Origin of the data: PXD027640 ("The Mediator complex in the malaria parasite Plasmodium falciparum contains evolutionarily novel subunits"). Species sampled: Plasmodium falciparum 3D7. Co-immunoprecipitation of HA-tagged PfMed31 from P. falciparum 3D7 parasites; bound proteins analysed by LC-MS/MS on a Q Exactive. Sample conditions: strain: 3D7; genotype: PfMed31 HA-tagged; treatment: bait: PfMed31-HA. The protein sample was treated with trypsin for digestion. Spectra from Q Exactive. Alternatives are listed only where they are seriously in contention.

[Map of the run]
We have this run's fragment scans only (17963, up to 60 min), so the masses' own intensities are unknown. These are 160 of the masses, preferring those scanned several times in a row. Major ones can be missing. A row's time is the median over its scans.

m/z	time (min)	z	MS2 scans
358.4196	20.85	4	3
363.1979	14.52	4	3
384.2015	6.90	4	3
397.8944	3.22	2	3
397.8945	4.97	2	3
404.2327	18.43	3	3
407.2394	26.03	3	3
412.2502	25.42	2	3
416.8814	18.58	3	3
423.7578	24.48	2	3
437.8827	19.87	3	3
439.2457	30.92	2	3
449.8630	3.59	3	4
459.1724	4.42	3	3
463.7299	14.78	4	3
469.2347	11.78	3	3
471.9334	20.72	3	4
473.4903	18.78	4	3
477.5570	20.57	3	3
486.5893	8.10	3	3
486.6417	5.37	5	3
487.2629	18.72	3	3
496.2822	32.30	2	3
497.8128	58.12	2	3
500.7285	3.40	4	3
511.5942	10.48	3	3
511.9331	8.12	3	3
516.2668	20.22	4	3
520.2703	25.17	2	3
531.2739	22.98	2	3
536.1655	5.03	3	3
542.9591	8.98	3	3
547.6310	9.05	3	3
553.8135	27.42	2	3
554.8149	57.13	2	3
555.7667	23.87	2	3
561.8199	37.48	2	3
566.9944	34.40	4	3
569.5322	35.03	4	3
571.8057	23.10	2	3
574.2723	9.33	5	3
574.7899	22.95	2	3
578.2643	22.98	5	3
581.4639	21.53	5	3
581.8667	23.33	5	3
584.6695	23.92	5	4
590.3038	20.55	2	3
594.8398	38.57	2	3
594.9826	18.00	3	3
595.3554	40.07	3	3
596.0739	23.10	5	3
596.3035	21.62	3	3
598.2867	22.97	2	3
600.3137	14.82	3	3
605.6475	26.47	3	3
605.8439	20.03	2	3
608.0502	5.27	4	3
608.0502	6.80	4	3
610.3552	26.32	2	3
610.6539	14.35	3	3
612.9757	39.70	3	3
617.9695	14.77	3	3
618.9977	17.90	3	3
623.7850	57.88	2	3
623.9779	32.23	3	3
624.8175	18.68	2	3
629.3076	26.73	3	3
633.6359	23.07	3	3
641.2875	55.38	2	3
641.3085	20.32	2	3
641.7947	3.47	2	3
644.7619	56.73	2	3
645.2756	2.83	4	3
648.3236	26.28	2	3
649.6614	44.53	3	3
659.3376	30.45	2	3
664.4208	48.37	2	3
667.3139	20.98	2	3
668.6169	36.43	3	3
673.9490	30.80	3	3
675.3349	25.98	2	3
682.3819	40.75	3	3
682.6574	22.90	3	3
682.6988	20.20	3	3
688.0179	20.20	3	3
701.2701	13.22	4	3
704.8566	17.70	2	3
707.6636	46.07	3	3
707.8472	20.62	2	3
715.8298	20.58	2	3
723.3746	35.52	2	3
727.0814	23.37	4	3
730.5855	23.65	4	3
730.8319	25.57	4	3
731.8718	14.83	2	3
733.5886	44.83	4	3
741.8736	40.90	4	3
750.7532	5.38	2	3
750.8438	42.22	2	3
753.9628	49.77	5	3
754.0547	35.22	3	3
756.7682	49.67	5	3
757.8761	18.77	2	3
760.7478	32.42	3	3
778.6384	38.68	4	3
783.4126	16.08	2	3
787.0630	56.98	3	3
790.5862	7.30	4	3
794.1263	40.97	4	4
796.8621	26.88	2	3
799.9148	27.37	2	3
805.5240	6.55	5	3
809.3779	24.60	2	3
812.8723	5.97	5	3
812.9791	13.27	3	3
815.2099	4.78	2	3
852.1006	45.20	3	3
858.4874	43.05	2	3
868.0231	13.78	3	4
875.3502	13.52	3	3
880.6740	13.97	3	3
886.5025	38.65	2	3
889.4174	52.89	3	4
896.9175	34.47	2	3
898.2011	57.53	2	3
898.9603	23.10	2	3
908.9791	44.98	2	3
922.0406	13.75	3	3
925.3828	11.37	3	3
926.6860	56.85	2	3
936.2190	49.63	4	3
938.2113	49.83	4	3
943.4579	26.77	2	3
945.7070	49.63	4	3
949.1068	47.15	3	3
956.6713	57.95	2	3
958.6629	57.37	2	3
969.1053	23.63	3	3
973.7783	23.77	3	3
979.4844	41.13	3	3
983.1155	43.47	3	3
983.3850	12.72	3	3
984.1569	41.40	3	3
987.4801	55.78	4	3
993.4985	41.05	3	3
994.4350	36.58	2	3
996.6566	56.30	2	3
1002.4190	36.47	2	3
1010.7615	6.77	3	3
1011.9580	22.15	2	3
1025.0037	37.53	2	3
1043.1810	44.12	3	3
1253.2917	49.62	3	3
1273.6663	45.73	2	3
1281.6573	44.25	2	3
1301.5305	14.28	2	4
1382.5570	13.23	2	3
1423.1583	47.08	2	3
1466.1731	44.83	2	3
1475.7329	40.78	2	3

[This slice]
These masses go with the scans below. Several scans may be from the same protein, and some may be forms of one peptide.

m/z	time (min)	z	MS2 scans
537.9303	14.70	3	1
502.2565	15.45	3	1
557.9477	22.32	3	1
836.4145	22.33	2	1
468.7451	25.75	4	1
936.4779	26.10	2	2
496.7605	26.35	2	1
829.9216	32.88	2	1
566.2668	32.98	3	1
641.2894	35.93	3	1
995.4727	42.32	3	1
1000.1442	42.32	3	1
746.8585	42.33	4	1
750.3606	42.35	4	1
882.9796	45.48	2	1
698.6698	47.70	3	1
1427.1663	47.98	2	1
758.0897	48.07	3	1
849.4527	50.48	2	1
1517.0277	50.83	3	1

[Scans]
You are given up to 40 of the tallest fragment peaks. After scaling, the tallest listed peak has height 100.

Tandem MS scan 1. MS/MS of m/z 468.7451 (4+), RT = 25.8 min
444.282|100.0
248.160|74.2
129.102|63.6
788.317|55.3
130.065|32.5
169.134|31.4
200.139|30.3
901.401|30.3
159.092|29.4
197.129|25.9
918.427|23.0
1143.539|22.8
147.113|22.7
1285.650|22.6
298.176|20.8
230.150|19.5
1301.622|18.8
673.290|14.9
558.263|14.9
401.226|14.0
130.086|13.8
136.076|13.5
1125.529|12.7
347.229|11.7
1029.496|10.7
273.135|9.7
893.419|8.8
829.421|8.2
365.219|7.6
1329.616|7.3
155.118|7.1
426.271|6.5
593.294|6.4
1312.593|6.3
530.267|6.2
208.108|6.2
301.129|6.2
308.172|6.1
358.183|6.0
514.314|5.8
Ranked matches:
* GRGSAEDDLKNWVPVTK (confidence 0.99)
Source protein: Small ribosomal subunit protein uS5 (PF3D7_1447000, Q8IL02)
Peak identities:
* 147.113 = y1 +K
* 248.160 = y2 +T
* 347.229 = y3 +V
* 444.282 = y4 +P
* 365.219 = y6++ +WV
* 358.183 = b4
* 558.263 = b6 +AE
* 673.290 = b7 +D
* 788.317 = b8 +D
* 901.401 = b9 +L
* 1029.496 = b10 +K
* 1143.539 = b11 +N
* 1329.616 = b12 +W
* 129.102 = y1-H2O
* 130.086 = y1-NH3
* 230.150 = y2-H2O
* 426.271 = y4-H2O
* 1125.529 = b11-H2O
* 1312.593 = b12-NH3
* 530.267 = a6
* 1301.622 = a12
* 169.134 = int. VP-CO
* 197.129 = int. VP
* 273.135 = int. NW-CO
* 298.176 = int. PVT
* 301.129 = int. NW
* 159.092 = imm W

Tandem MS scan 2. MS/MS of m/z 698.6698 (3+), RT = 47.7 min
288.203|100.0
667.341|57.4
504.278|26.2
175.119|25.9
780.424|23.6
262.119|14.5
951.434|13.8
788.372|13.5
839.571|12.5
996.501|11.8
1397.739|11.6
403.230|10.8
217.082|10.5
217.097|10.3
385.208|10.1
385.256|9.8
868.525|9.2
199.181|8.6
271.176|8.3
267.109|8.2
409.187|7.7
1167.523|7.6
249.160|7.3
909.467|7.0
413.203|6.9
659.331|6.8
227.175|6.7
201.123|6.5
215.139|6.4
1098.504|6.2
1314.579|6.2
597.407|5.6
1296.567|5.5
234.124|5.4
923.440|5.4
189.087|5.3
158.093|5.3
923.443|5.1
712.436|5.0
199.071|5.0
Ranked matches:
* FNFLHEYFSELYTDLR (confidence 0.99)
Source protein: Plasmodium RESA N-terminal domain-containing protein (PF3D7_1477500, Q8IK60)
Peak identities:
* 175.119 = y1 +R
* 288.203 = y2 +L
* 403.230 = y3 +D
* 504.278 = y4 +T
* 667.341 = y5 +Y
* 780.424 = y6 +L
* 909.467 = y7 +E
* 996.501 = y8 +S
* 262.119 = b2 +FN
* 409.187 = b3 +F
* 659.331 = b5 +LH
* 788.372 = b6 +E
* 951.434 = b7 +Y
* 1098.504 = b8 +F
* 1314.579 = b10 +SE
* 158.093 = y1-NH3
* 271.176 = y2-NH3
* 1167.523 = b9-H2O
* 1296.567 = b10-H2O
* 234.124 = a2
* 923.440 = a7
* 189.087 = int. SE-CO
* 199.071 = int. SE-H2O
* 217.082 = int. SE
* 267.109 = int. HE

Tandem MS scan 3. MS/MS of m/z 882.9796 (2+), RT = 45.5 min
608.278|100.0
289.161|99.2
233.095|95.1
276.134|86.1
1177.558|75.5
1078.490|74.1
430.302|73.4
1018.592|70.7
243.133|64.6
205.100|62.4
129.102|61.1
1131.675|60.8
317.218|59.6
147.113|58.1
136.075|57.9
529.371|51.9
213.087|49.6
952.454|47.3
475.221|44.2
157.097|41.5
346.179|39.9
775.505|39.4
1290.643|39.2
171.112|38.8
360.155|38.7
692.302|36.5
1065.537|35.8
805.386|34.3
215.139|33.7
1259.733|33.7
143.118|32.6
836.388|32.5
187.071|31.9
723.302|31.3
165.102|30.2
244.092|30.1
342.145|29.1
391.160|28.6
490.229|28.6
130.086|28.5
Ranked matches:
* ETFQQLNEFVVLGIK (confidence 0.99)
Source protein: Plasmodium RESA N-terminal domain-containing protein (PF3D7_1477500, Q8IK60)
Peak identities:
* 147.113 = y1 +K
* 317.218 = y3 +GI
* 430.302 = y4 +L
* 529.371 = y5 +V
* 775.505 = y7 +FV
* 1018.592 = y9 +NE
* 1131.675 = y10 +L
* 1259.733 = y11 +Q
* 129.102 = y1-H2O
* 130.086 = y1-NH3
* 213.087 = b2-H2O
* 360.155 = b3-H2O
* 391.160 = int. NEF
* 490.229 = int. NEFV

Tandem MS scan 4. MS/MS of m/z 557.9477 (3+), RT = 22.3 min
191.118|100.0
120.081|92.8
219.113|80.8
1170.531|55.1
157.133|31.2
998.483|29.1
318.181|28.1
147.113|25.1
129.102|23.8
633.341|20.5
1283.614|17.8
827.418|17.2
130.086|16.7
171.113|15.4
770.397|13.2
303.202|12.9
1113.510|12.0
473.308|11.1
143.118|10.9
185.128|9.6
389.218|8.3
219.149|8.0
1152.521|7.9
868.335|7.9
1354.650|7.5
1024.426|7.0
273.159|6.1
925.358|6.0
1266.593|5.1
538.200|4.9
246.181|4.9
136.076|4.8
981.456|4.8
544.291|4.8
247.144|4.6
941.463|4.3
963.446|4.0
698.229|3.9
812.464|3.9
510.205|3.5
Ranked matches:
* AFVAIGDGNGHC[+57.0215]GLGVK (confidence 0.99)
Source protein: Small ribosomal subunit protein uS5 (PF3D7_1447000, Q8IL02)
Peak identities:
* 147.113 = y1 +K
* 246.181 = y2 +V
* 303.202 = y3 +G
* 473.308 = y5 +GL
* 633.341 = y6 +C[+57.0215]
* 770.397 = y7 +H
* 827.418 = y8 +G
* 941.463 = y9 +N
* 998.483 = y10 +G
* 1113.510 = y11 +D
* 1170.531 = y12 +G
* 1283.614 = y13 +I
* 1354.650 = y14 +A
* 219.113 = b2 +AF
* 318.181 = b3 +V
* 389.218 = b4 +A
* 129.102 = y1-H2O
* 130.086 = y1-NH3
* 981.456 = y10-NH3
* 1152.521 = y12-H2O
* 1266.593 = y13-NH3
* 191.118 = a2
* 143.118 = int. VA-CO
* 157.133 = int. AI-CO
* 171.113 = int. VA
* 185.128 = int. AI
* 219.149 = int. FV-CO
* 247.144 = int. FV
* 120.081 = imm F

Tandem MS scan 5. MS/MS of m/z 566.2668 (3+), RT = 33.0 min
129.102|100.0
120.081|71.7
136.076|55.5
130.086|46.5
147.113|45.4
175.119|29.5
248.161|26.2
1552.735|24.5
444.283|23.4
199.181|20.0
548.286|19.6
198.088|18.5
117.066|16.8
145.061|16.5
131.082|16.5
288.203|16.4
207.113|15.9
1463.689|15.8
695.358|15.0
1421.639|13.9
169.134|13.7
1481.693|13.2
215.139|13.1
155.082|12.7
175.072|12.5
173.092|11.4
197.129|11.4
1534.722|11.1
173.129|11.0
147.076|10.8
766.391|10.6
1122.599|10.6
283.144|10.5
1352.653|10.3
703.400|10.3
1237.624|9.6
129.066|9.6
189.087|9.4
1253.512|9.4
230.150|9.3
Against scan 1, the neutral mass is about 175.17 Da lighter. Shared peaks include that scan's y1, y2 and y4.
Ranked matches:
* GSAEDDLKNWVPVTK + a calcium ion in place of two protons (+37.947 Da) (site open) (confidence 0.90)
Source protein: Small ribosomal subunit protein uS5 (PF3D7_1447000, Q8IL02)
Peak identities:
* 147.113 = y1 +K
* 248.161 = y2 +T
* 444.283 = y4 +PV
* 1237.624 = y10
* 1352.653 = y11 +D
* 1481.693 = y12 +E
* 1552.735 = y13 +A
* 145.061 = b2 +GS
* 1253.512 = b11
* 129.102 = y1-H2O
* 130.086 = y1-NH3
* 230.150 = y2-H2O
* 1463.689 = y12-H2O
* 1534.722 = y13-H2O
* 198.088 = b3-H2O
* 117.066 = a2

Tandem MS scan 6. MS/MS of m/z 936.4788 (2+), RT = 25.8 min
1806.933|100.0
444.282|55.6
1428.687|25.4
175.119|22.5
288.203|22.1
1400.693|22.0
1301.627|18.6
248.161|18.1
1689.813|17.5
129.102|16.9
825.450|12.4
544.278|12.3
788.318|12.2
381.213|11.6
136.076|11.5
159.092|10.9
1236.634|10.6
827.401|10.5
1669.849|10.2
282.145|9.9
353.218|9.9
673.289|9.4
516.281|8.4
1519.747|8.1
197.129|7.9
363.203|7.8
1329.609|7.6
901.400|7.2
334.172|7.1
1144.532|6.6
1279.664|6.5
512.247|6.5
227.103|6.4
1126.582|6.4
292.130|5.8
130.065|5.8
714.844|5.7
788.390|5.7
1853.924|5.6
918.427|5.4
Same neutral mass as scan 1, at another charge and at about the same time. Recurring here: scan 1's b7, b8, b9, b12, y2 and y4.
Ranked matches:
* GRGSAEDDLKNWVPVTK (confidence 0.90)
Source protein: Small ribosomal subunit protein uS5 (PF3D7_1447000, Q8IL02)
Peak identities:
* 248.161 = y2 +TK
* 444.282 = y4 +PV
* 673.289 = b7
* 788.318 = b8 +D
* 901.400 = b9 +L
* 1329.609 = b12 +KNW
* 1428.687 = b13 +V
* 714.844 = b13++
* 129.102 = y1-H2O
* 1301.627 = a12
* 1400.693 = a13
* 159.092 = imm W

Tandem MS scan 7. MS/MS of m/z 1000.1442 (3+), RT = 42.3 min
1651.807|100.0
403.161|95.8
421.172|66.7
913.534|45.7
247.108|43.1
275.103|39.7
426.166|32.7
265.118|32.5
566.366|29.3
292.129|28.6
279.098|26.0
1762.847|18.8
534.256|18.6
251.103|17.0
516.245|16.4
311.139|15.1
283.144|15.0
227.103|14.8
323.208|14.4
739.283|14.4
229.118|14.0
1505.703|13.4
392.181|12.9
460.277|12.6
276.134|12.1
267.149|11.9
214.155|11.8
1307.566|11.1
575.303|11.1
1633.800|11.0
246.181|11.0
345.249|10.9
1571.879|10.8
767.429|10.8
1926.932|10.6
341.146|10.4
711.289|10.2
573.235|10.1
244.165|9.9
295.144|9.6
Ranked matches:
* EYQIIDYFFQPNEC[+71.0371]SHPLKDDVVK (confidence 0.35)
Source protein: Small ribosomal subunit protein uS5 (PF3D7_1447000, Q8IL02), if the peptide is right
Peak identities:
* 246.181 = y2 +VK
* 345.249 = y3 +V
* 460.277 = y4 +D
* 575.303 = y5 +D
* 913.534 = y8 +PLK
* 1651.807 = y14
* 1926.932 = y16 +FQ
* 421.172 = b3 +EYQ
* 534.256 = b4 +I
* 1633.800 = y14-H2O
* 1762.847 = y15-NH3
* 275.103 = b2-H2O
* 403.161 = b3-H2O
* 516.245 = b4-H2O
* 265.118 = a2
* 229.118 = int. ID
* 251.103 = int. DY-CO
* 267.149 = int. FF-CO
* 276.134 = int. FQ
* 279.098 = int. DY
* 283.144 = int. YF-CO
* 292.129 = int. YQ
* 295.144 = int. FF
* 311.139 = int. YF
* 341.146 = int. PNE
* 392.181 = int. IDY
* 426.166 = int. DYF
* 573.235 = int. DYFF
* 739.283 = int. PNEC[+71.0371]SH

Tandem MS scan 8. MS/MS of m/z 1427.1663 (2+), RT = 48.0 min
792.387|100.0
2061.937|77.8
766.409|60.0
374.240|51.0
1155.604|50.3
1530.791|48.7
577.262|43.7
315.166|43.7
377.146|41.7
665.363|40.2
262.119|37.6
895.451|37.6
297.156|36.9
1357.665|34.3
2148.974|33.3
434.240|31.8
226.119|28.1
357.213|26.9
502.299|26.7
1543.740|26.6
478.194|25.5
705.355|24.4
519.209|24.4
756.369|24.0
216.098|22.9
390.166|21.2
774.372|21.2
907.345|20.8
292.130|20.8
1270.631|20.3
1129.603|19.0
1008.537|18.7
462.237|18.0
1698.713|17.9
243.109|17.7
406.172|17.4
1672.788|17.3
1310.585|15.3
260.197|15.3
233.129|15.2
Ranked matches:
* VTNFDKSPYEEWSDFLETYQNLK (confidence 0.99)
Source protein: Small ribosomal subunit protein uS5 (PF3D7_1447000, Q8IL02)
Peak identities:
* 260.197 = y2 +LK
* 374.240 = y3 +N
* 502.299 = y4 +Q
* 665.363 = y5 +Y
* 766.409 = y6 +T
* 895.451 = y7 +E
* 1008.537 = y8 +L
* 1155.604 = y9 +F
* 1270.631 = y10 +D
* 1357.665 = y11 +S
* 1543.740 = y12 +W
* 1672.788 = y13 +E
* 2061.937 = y16 +PYE
* 2148.974 = y17 +S
* 315.166 = b3 +VTN
* 462.237 = b4 +F
* 577.262 = b5 +D
* 705.355 = b6 +K
* 792.387 = b7 +S
* 1310.585 = b11
* 1698.713 = b14 +WSD
* 357.213 = y3-NH3
* 297.156 = b3-H2O
* 774.372 = b7-H2O
* 434.240 = a4
* 216.098 = int. TN
* 243.109 = int. QN
* 262.119 = int. NF
* 292.130 = int. YQ
* 377.146 = int. NFD
* 390.166 = int. PYE
* 406.172 = int. YQN
* 478.194 = int. TNFD
* 519.209 = int. PYEE

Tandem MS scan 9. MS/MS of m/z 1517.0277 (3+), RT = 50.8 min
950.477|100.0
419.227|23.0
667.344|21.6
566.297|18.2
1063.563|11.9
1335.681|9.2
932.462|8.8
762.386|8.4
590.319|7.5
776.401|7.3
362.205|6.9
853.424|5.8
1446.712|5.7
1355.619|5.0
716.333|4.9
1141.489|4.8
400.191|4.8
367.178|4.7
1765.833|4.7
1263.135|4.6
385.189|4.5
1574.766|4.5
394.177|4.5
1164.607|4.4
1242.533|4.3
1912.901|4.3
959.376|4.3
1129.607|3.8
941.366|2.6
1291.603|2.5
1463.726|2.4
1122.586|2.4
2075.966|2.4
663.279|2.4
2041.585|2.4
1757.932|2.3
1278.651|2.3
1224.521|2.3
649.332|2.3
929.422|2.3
Ranked matches: unidentified

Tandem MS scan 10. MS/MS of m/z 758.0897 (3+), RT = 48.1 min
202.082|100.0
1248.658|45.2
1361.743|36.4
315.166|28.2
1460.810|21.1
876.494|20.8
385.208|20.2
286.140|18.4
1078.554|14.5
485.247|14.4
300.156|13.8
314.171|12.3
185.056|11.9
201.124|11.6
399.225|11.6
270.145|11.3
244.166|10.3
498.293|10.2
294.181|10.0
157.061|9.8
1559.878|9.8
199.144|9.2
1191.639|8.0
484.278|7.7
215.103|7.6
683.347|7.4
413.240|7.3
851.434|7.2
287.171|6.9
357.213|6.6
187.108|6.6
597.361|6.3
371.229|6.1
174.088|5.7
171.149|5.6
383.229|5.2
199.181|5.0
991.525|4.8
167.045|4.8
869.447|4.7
Ranked matches:
* SNILADVVVLGLSDSRPIEFK (confidence 0.99)
Source protein: Proliferating cell nuclear antigen 1 (PCNA1, P61074)
Peak identities:
* 294.181 = y2 +FK
* 876.494 = y7
* 991.525 = y8 +D
* 1078.554 = y9 +S
* 1191.639 = y10 +L
* 1248.658 = y11 +G
* 1361.743 = y12 +L
* 1460.810 = y13 +V
* 1559.878 = y14 +V
* 202.082 = b2 +SN
* 315.166 = b3 +I
* 185.056 = b2-NH3
* 174.088 = a2
* 287.171 = a3
* 171.149 = int. VV-CO
* 187.108 = int. DV-CO
* 199.144 = int. VV
* 201.124 = int. LS
* 215.103 = int. DV
* 286.140 = int. ADV
* 300.156 = int. LAD
* 314.171 = int. DVV
* 371.229 = int. LGLS
* 385.208 = int. ADVV
* 399.225 = int. LADV
* 413.240 = int. ILAD

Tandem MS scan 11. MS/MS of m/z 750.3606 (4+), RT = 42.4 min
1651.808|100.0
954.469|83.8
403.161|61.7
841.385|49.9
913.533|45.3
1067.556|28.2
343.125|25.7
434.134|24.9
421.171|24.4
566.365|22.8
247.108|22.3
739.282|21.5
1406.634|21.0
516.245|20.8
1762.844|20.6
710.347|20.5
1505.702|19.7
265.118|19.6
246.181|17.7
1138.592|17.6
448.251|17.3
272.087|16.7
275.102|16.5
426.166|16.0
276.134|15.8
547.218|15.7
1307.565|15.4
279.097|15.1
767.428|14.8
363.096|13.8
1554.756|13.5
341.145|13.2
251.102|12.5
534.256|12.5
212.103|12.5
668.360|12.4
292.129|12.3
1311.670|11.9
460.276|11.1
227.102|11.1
Ranked matches:
* EYQIIDYFFQPNEC[+71.0371]SHPLKDDVVK (confidence 0.40)
Source protein: Small ribosomal subunit protein uS5 (PF3D7_1447000, Q8IL02), if the peptide is right
Peak identities:
* 246.181 = y2 +VK
* 460.276 = y4 +DV
* 913.533 = y8
* 1311.670 = y11 +C[+71.0371]SH
* 1554.756 = y13 +NE
* 1651.808 = y14 +P
* 421.171 = b3 +EYQ
* 534.256 = b4 +I
* 1762.844 = y15-NH3
* 275.102 = b2-H2O
* 403.161 = b3-H2O
* 516.245 = b4-H2O
* 265.118 = a2
* 341.145 = int. PNE
* 426.166 = int. DYF
* 668.360 = int. PLKDDV
* 739.282 = int. PNEC[+71.0371]SH

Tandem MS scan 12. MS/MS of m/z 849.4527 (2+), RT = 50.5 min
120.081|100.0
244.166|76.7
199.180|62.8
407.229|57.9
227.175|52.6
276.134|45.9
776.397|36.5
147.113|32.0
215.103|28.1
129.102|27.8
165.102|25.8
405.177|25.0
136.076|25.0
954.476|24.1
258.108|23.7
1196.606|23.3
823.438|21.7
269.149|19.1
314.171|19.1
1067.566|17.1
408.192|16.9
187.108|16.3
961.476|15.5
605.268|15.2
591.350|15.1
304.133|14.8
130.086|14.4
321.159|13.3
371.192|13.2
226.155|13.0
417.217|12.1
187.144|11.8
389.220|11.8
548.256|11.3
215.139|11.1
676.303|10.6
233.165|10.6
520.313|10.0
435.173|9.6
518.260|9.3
Ranked matches:
* LLFQELMTMAIYPK (confidence 0.99)
Source protein: DNA-directed RNA polymerase subunit beta (PF3D7_0215700, O96236)
Peak identities:
* 147.113 = y1 +K
* 244.166 = y2 +P
* 407.229 = y3 +Y
* 520.313 = y4 +I
* 591.350 = y5 +A
* 823.438 = y7 +TM
* 954.476 = y8 +M
* 1067.566 = y9 +L
* 1196.606 = y10 +E
* 227.175 = b2 +LL
* 129.102 = y1-H2O
* 130.086 = y1-NH3
* 226.155 = y2-H2O
* 389.220 = y3-H2O
* 199.180 = a2
* 258.108 = int. QE
* 276.134 = int. FQ
* 304.133 = int. TMA
* 371.192 = int. QEL
* 405.177 = int. FQE
* 417.217 = int. TMAI
* 435.173 = int. MTMA
* 518.260 = int. LFQE
* 120.081 = imm F
* 136.076 = imm Y

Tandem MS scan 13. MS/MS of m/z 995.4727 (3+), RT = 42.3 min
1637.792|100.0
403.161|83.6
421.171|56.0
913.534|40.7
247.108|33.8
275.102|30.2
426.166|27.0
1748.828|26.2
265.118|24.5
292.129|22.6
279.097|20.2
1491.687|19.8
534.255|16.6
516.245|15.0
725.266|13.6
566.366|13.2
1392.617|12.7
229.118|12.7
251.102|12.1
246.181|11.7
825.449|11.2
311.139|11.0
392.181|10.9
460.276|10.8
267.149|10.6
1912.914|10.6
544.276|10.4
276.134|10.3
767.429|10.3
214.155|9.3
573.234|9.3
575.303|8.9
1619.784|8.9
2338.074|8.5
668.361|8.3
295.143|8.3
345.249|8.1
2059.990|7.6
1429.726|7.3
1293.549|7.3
Ranked matches:
* EYQIIDYFFQPNEC[+57.0215]SHPLKDDVVK (confidence 0.90)
Source protein: Small ribosomal subunit protein uS5 (PF3D7_1447000, Q8IL02)
Peak identities:
* 246.181 = y2 +VK
* 345.249 = y3 +V
* 460.276 = y4 +D
* 575.303 = y5 +D
* 913.534 = y8 +PLK
* 1637.792 = y14
* 1912.914 = y16 +FQ
* 2059.990 = y17 +F
* 2338.074 = y19 +DY
* 421.171 = b3 +EYQ
* 534.255 = b4 +I
* 1619.784 = y14-H2O
* 1748.828 = y15-NH3
* 275.102 = b2-H2O
* 403.161 = b3-H2O
* 516.245 = b4-H2O
* 265.118 = a2
* 229.118 = int. ID
* 251.102 = int. DY-CO
* 267.149 = int. FF-CO
* 276.134 = int. FQ
* 279.097 = int. DY
* 292.129 = int. YQ
* 295.143 = int. FF
* 311.139 = int. YF
* 392.181 = int. IDY
* 426.166 = int. DYF
* 573.234 = int. DYFF
* 668.361 = int. PLKDDV
* 725.266 = int. PNEC[+57.0215]SH

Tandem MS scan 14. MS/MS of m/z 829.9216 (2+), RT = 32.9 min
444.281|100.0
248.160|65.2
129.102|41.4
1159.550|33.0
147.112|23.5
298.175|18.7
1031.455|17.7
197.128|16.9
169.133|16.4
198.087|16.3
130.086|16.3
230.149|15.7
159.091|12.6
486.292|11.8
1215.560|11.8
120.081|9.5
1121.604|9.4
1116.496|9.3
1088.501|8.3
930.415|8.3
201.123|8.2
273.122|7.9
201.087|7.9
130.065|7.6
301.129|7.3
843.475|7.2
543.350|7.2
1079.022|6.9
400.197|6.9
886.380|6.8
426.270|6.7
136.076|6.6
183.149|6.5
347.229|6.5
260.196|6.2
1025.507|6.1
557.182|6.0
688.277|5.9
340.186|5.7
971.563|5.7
Against scan 5, the neutral mass is about 37.95 Da lighter. Recurring here: scan 5's y1, y2 and y4. Moved by the same mass: that scan's b11 to 1215.560.
Ranked matches:
* GSAEDDLKNWVPVTK (confidence 0.99)
Source protein: Small ribosomal subunit protein uS5 (PF3D7_1447000, Q8IL02)
Peak identities:
* 147.112 = y1 +K
* 248.160 = y2 +T
* 347.229 = y3 +V
* 444.281 = y4 +P
* 543.350 = y5 +V
* 843.475 = y7 +NW
* 971.563 = y8 +K
* 486.292 = y8++
* 688.277 = b7
* 930.415 = b9 +KN
* 1116.496 = b10 +W
* 1215.560 = b11 +V
* 129.102 = y1-H2O
* 130.086 = y1-NH3
* 230.149 = y2-H2O
* 426.270 = y4-H2O
* 198.087 = b3-H2O
* 557.182 = b6-H2O
* 1088.501 = a10
* 169.133 = int. VP-CO
* 197.128 = int. VP
* 201.087 = int. AE
* 201.123 = int. VT
* 298.175 = int. PVT
* 301.129 = int. NW
* 400.197 = int. NWV
* 159.091 = imm W

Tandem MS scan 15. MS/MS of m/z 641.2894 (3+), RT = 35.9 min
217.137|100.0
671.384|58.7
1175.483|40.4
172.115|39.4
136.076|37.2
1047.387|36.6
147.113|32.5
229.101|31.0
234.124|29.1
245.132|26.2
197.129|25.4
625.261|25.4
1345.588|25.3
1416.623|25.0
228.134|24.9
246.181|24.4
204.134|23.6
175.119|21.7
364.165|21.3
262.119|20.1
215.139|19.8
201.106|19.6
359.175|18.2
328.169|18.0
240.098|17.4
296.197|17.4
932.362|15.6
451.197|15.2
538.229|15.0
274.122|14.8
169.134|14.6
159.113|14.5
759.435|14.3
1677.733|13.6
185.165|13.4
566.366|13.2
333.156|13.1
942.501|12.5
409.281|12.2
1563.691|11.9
Ranked matches:
* MLNFAGIKDC[+57.0215]FSSSC[+57.0215]GK (confidence 0.99)
Source protein: Small ribosomal subunit protein uS5 (PF3D7_1447000, Q8IL02)
Peak identities:
* 147.113 = y1 +K
* 204.134 = y2 +G
* 364.165 = y3 +C[+57.0215]
* 451.197 = y4 +S
* 538.229 = y5 +S
* 625.261 = y6 +S
* 932.362 = y8 +C[+57.0215]F
* 1047.387 = y9 +D
* 1175.483 = y10 +K
* 1345.588 = y12 +GI
* 1416.623 = y13 +A
* 1563.691 = y14 +F
* 1677.733 = y15 +N
* 245.132 = b2 +ML
* 359.175 = b3 +N
* 217.137 = a2
* 228.134 = int. LN
* 234.124 = int. NF-CO
* 262.119 = int. NF
* 333.156 = int. NFA

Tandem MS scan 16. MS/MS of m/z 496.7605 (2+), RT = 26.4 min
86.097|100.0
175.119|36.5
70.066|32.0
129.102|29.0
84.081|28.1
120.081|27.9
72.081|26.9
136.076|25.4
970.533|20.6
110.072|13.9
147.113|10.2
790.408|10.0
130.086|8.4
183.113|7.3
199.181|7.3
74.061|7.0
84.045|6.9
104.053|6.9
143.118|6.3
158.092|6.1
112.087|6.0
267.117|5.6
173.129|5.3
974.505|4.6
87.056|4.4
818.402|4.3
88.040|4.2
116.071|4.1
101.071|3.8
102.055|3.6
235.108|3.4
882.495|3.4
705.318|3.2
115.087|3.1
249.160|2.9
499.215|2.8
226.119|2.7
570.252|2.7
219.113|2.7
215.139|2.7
Ranked matches: unidentified

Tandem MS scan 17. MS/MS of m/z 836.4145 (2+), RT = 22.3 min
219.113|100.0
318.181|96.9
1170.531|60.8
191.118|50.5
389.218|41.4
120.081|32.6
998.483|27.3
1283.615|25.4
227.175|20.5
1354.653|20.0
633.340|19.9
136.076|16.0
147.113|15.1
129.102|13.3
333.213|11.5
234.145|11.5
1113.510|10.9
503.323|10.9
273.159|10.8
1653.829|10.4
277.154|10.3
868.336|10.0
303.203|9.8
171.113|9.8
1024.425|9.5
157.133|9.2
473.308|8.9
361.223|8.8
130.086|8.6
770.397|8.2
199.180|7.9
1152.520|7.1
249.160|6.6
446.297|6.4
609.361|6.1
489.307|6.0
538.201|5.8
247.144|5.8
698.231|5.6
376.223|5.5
Same neutral mass as scan 4, at another charge and at about the same time. Shared peaks include that scan's y5, y6, y7, y10, y11, y12, y13 and y14.
Ranked matches:
* AFVAIGDGNGHC[+57.0215]GLGVK (confidence 0.99)
Source protein: Small ribosomal subunit protein uS5 (PF3D7_1447000, Q8IL02)
Peak identities:
* 147.113 = y1 +K
* 303.203 = y3 +GV
* 473.308 = y5 +GL
* 633.340 = y6 +C[+57.0215]
* 770.397 = y7 +H
* 998.483 = y10 +GNG
* 1113.510 = y11 +D
* 1170.531 = y12 +G
* 1283.615 = y13 +I
* 1354.653 = y14 +A
* 219.113 = b2 +AF
* 318.181 = b3 +V
* 389.218 = b4 +A
* 129.102 = y1-H2O
* 130.086 = y1-NH3
* 1152.520 = y12-H2O
* 191.118 = a2
* 361.223 = a4
* 171.113 = int. VA
* 247.144 = int. FV
* 120.081 = imm F

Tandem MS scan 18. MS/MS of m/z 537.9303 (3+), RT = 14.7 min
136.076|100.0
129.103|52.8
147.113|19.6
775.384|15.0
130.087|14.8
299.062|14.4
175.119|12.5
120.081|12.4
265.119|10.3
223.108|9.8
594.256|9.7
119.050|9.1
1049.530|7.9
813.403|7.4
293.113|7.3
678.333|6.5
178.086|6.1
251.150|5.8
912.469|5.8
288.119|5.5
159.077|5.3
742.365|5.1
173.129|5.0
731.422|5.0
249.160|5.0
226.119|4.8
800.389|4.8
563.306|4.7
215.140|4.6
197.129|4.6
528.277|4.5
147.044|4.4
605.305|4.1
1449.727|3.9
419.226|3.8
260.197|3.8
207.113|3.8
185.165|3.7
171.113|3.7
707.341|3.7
Ranked matches:
* YEIKDTSPDSDTLK (confidence 0.90)
Source protein: Proliferating cell nuclear antigen 1 (PCNA1, P61074)
Peak identities:
* 147.113 = y1 +K
* 260.197 = y2 +L
* 563.306 = y5 +SDT
* 678.333 = y6 +D
* 775.384 = y7 +P
* 293.113 = b2 +YE
* 129.103 = y1-H2O
* 130.087 = y1-NH3
* 265.119 = a2
* 197.129 = int. TL-H2O
* 215.140 = int. TL
* 136.076 = imm Y

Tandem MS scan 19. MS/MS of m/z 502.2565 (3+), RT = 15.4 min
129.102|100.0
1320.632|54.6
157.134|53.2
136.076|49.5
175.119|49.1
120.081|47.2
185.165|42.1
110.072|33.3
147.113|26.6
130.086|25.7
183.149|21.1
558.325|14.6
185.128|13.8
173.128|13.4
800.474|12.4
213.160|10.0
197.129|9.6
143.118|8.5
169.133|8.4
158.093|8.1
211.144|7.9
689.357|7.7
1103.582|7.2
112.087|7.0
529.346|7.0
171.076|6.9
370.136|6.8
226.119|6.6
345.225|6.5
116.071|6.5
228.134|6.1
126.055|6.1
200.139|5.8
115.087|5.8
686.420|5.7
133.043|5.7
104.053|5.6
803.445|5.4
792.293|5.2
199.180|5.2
Ranked matches:
* ALGC[+57.0215]TSDRDILQR (confidence 0.90)
Source protein: DNA-directed RNA polymerase subunit beta (PF3D7_0215700, O96236)
Peak identities:
* 175.119 = y1 +R
* 529.346 = y4 +ILQ
* 800.474 = y6 +RD
* 1103.582 = y9 +TSD
* 1320.632 = y11 +GC[+57.0215]
* 185.128 = b2 +AL
* 158.093 = y1-NH3
* 157.134 = a2
* 112.087 = imm R-NH3
* 133.043 = imm C(cam)

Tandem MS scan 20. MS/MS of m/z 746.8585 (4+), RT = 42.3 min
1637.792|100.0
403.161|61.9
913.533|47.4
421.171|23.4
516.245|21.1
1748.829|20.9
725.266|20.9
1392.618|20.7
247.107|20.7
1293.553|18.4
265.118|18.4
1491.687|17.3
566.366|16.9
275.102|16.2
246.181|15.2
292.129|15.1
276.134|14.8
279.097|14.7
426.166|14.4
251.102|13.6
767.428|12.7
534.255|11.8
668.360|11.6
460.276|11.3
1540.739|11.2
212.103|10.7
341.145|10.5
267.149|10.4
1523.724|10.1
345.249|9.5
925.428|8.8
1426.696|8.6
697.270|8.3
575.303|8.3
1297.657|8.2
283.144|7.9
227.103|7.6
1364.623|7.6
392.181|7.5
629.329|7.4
The same neutral mass as scan 13, at another charge and at about the same time. The peaks in common include scan 13's b3, b4, y2, y3, y4, y5, y8 and y14.
Ranked matches:
* EYQIIDYFFQPNEC[+57.0215]SHPLKDDVVK (confidence 0.99)
Source protein: Small ribosomal subunit protein uS5 (PF3D7_1447000, Q8IL02)
Peak identities:
* 246.181 = y2 +VK
* 345.249 = y3 +V
* 460.276 = y4 +D
* 575.303 = y5 +D
* 913.533 = y8 +PLK
* 1297.657 = y11 +C[+57.0215]SH
* 1426.696 = y12 +E
* 1540.739 = y13 +N
* 1637.792 = y14 +P
* 421.171 = b3 +EYQ
* 534.255 = b4 +I
* 925.428 = b7 +IDY
* 1523.724 = y13-NH3
* 1748.829 = y15-NH3
* 275.102 = b2-H2O
* 403.161 = b3-H2O
* 516.245 = b4-H2O
* 629.329 = b5-H2O
* 265.118 = a2
* 212.103 = int. PN
* 251.102 = int. DY-CO
* 276.134 = int. FQ
* 279.097 = int. DY
* 292.129 = int. YQ
* 341.145 = int. PNE
* 392.181 = int. IDY
* 426.166 = int. DYF
* 668.360 = int. PLKDDV
* 725.266 = int. PNEC[+57.0215]SH

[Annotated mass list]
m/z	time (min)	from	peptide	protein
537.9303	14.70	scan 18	YEIKDTSPDSDTLK	PCNA1
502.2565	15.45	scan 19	ALGC[+57.0215]TSDRDILQR	DNA-directed RNA polymerase subunit beta (O96236)
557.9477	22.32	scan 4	AFVAIGDGNGHC[+57.0215]GLGVK	Small ribosomal subunit protein uS5 (Q8IL02)
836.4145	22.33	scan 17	AFVAIGDGNGHC[+57.0215]GLGVK	Small ribosomal subunit protein uS5 (Q8IL02)
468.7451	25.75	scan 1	GRGSAEDDLKNWVPVTK	Small ribosomal subunit protein uS5 (Q8IL02)
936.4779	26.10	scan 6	GRGSAEDDLKNWVPVTK	Small ribosomal subunit protein uS5 (Q8IL02)
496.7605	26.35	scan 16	no label	-
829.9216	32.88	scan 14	GSAEDDLKNWVPVTK	Small ribosomal subunit protein uS5 (Q8IL02)
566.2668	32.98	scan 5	GSAEDDLKNWVPVTK with a calcium ion in place of two protons (+37.947 Da) (unlocalised)	Small ribosomal subunit protein uS5 (Q8IL02)
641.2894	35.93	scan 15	MLNFAGIKDC[+57.0215]FSSSC[+57.0215]GK	Small ribosomal subunit protein uS5 (Q8IL02)
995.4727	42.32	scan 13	EYQIIDYFFQPNEC[+57.0215]SHPLKDDVVK	Small ribosomal subunit protein uS5 (Q8IL02)
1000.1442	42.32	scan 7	EYQIIDYFFQPNEC[+71.0371]SHPLKDDVVK (only a guess)	Small ribosomal subunit protein uS5 (Q8IL02), if the peptide is right
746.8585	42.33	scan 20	EYQIIDYFFQPNEC[+57.0215]SHPLKDDVVK	Small ribosomal subunit protein uS5 (Q8IL02)
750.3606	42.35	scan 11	EYQIIDYFFQPNEC[+71.0371]SHPLKDDVVK (only a guess)	Small ribosomal subunit protein uS5 (Q8IL02), if the peptide is right
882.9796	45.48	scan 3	ETFQQLNEFVVLGIK	Plasmodium RESA N-terminal domain-containing protein (Q8IK60)
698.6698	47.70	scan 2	FNFLHEYFSELYTDLR	Plasmodium RESA N-terminal domain-containing protein (Q8IK60)
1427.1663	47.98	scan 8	VTNFDKSPYEEWSDFLETYQNLK	Small ribosomal subunit protein uS5 (Q8IL02)
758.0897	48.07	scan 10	SNILADVVVLGLSDSRPIEFK	PCNA1
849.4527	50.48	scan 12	LLFQELMTMAIYPK	DNA-directed RNA polymerase subunit beta (O96236)
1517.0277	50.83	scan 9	no label	-

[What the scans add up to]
- Scans 1, 4, 5, 6, 8, 13, 14, 15, 17 and 20: 6 peptides of Small ribosomal subunit protein uS5 (PF3D7_1447000, Q8IL02). These scans cover residues 30-46, 71-94, 112-128, 199-215 and 244-266 of its 272 residues. Scans 7 and 11 may belong here too.
- Scans 2 and 3: 2 peptides of Plasmodium RESA N-terminal domain-containing protein (PF3D7_1477500, Q8IK60). These scans cover residues 219-234 and 246-260 of its 500 residues.
- Scans 10 and 18: 2 peptides of Proliferating cell nuclear antigen 1 (PCNA1, P61074). These scans cover residues 220-254 of its 274 residues.
- Scans 12 and 19: 2 peptides of DNA-directed RNA polymerase subunit beta (PF3D7_0215700, O96236). These scans cover residues 293-305 and 1321-1334 of its 1340 residues.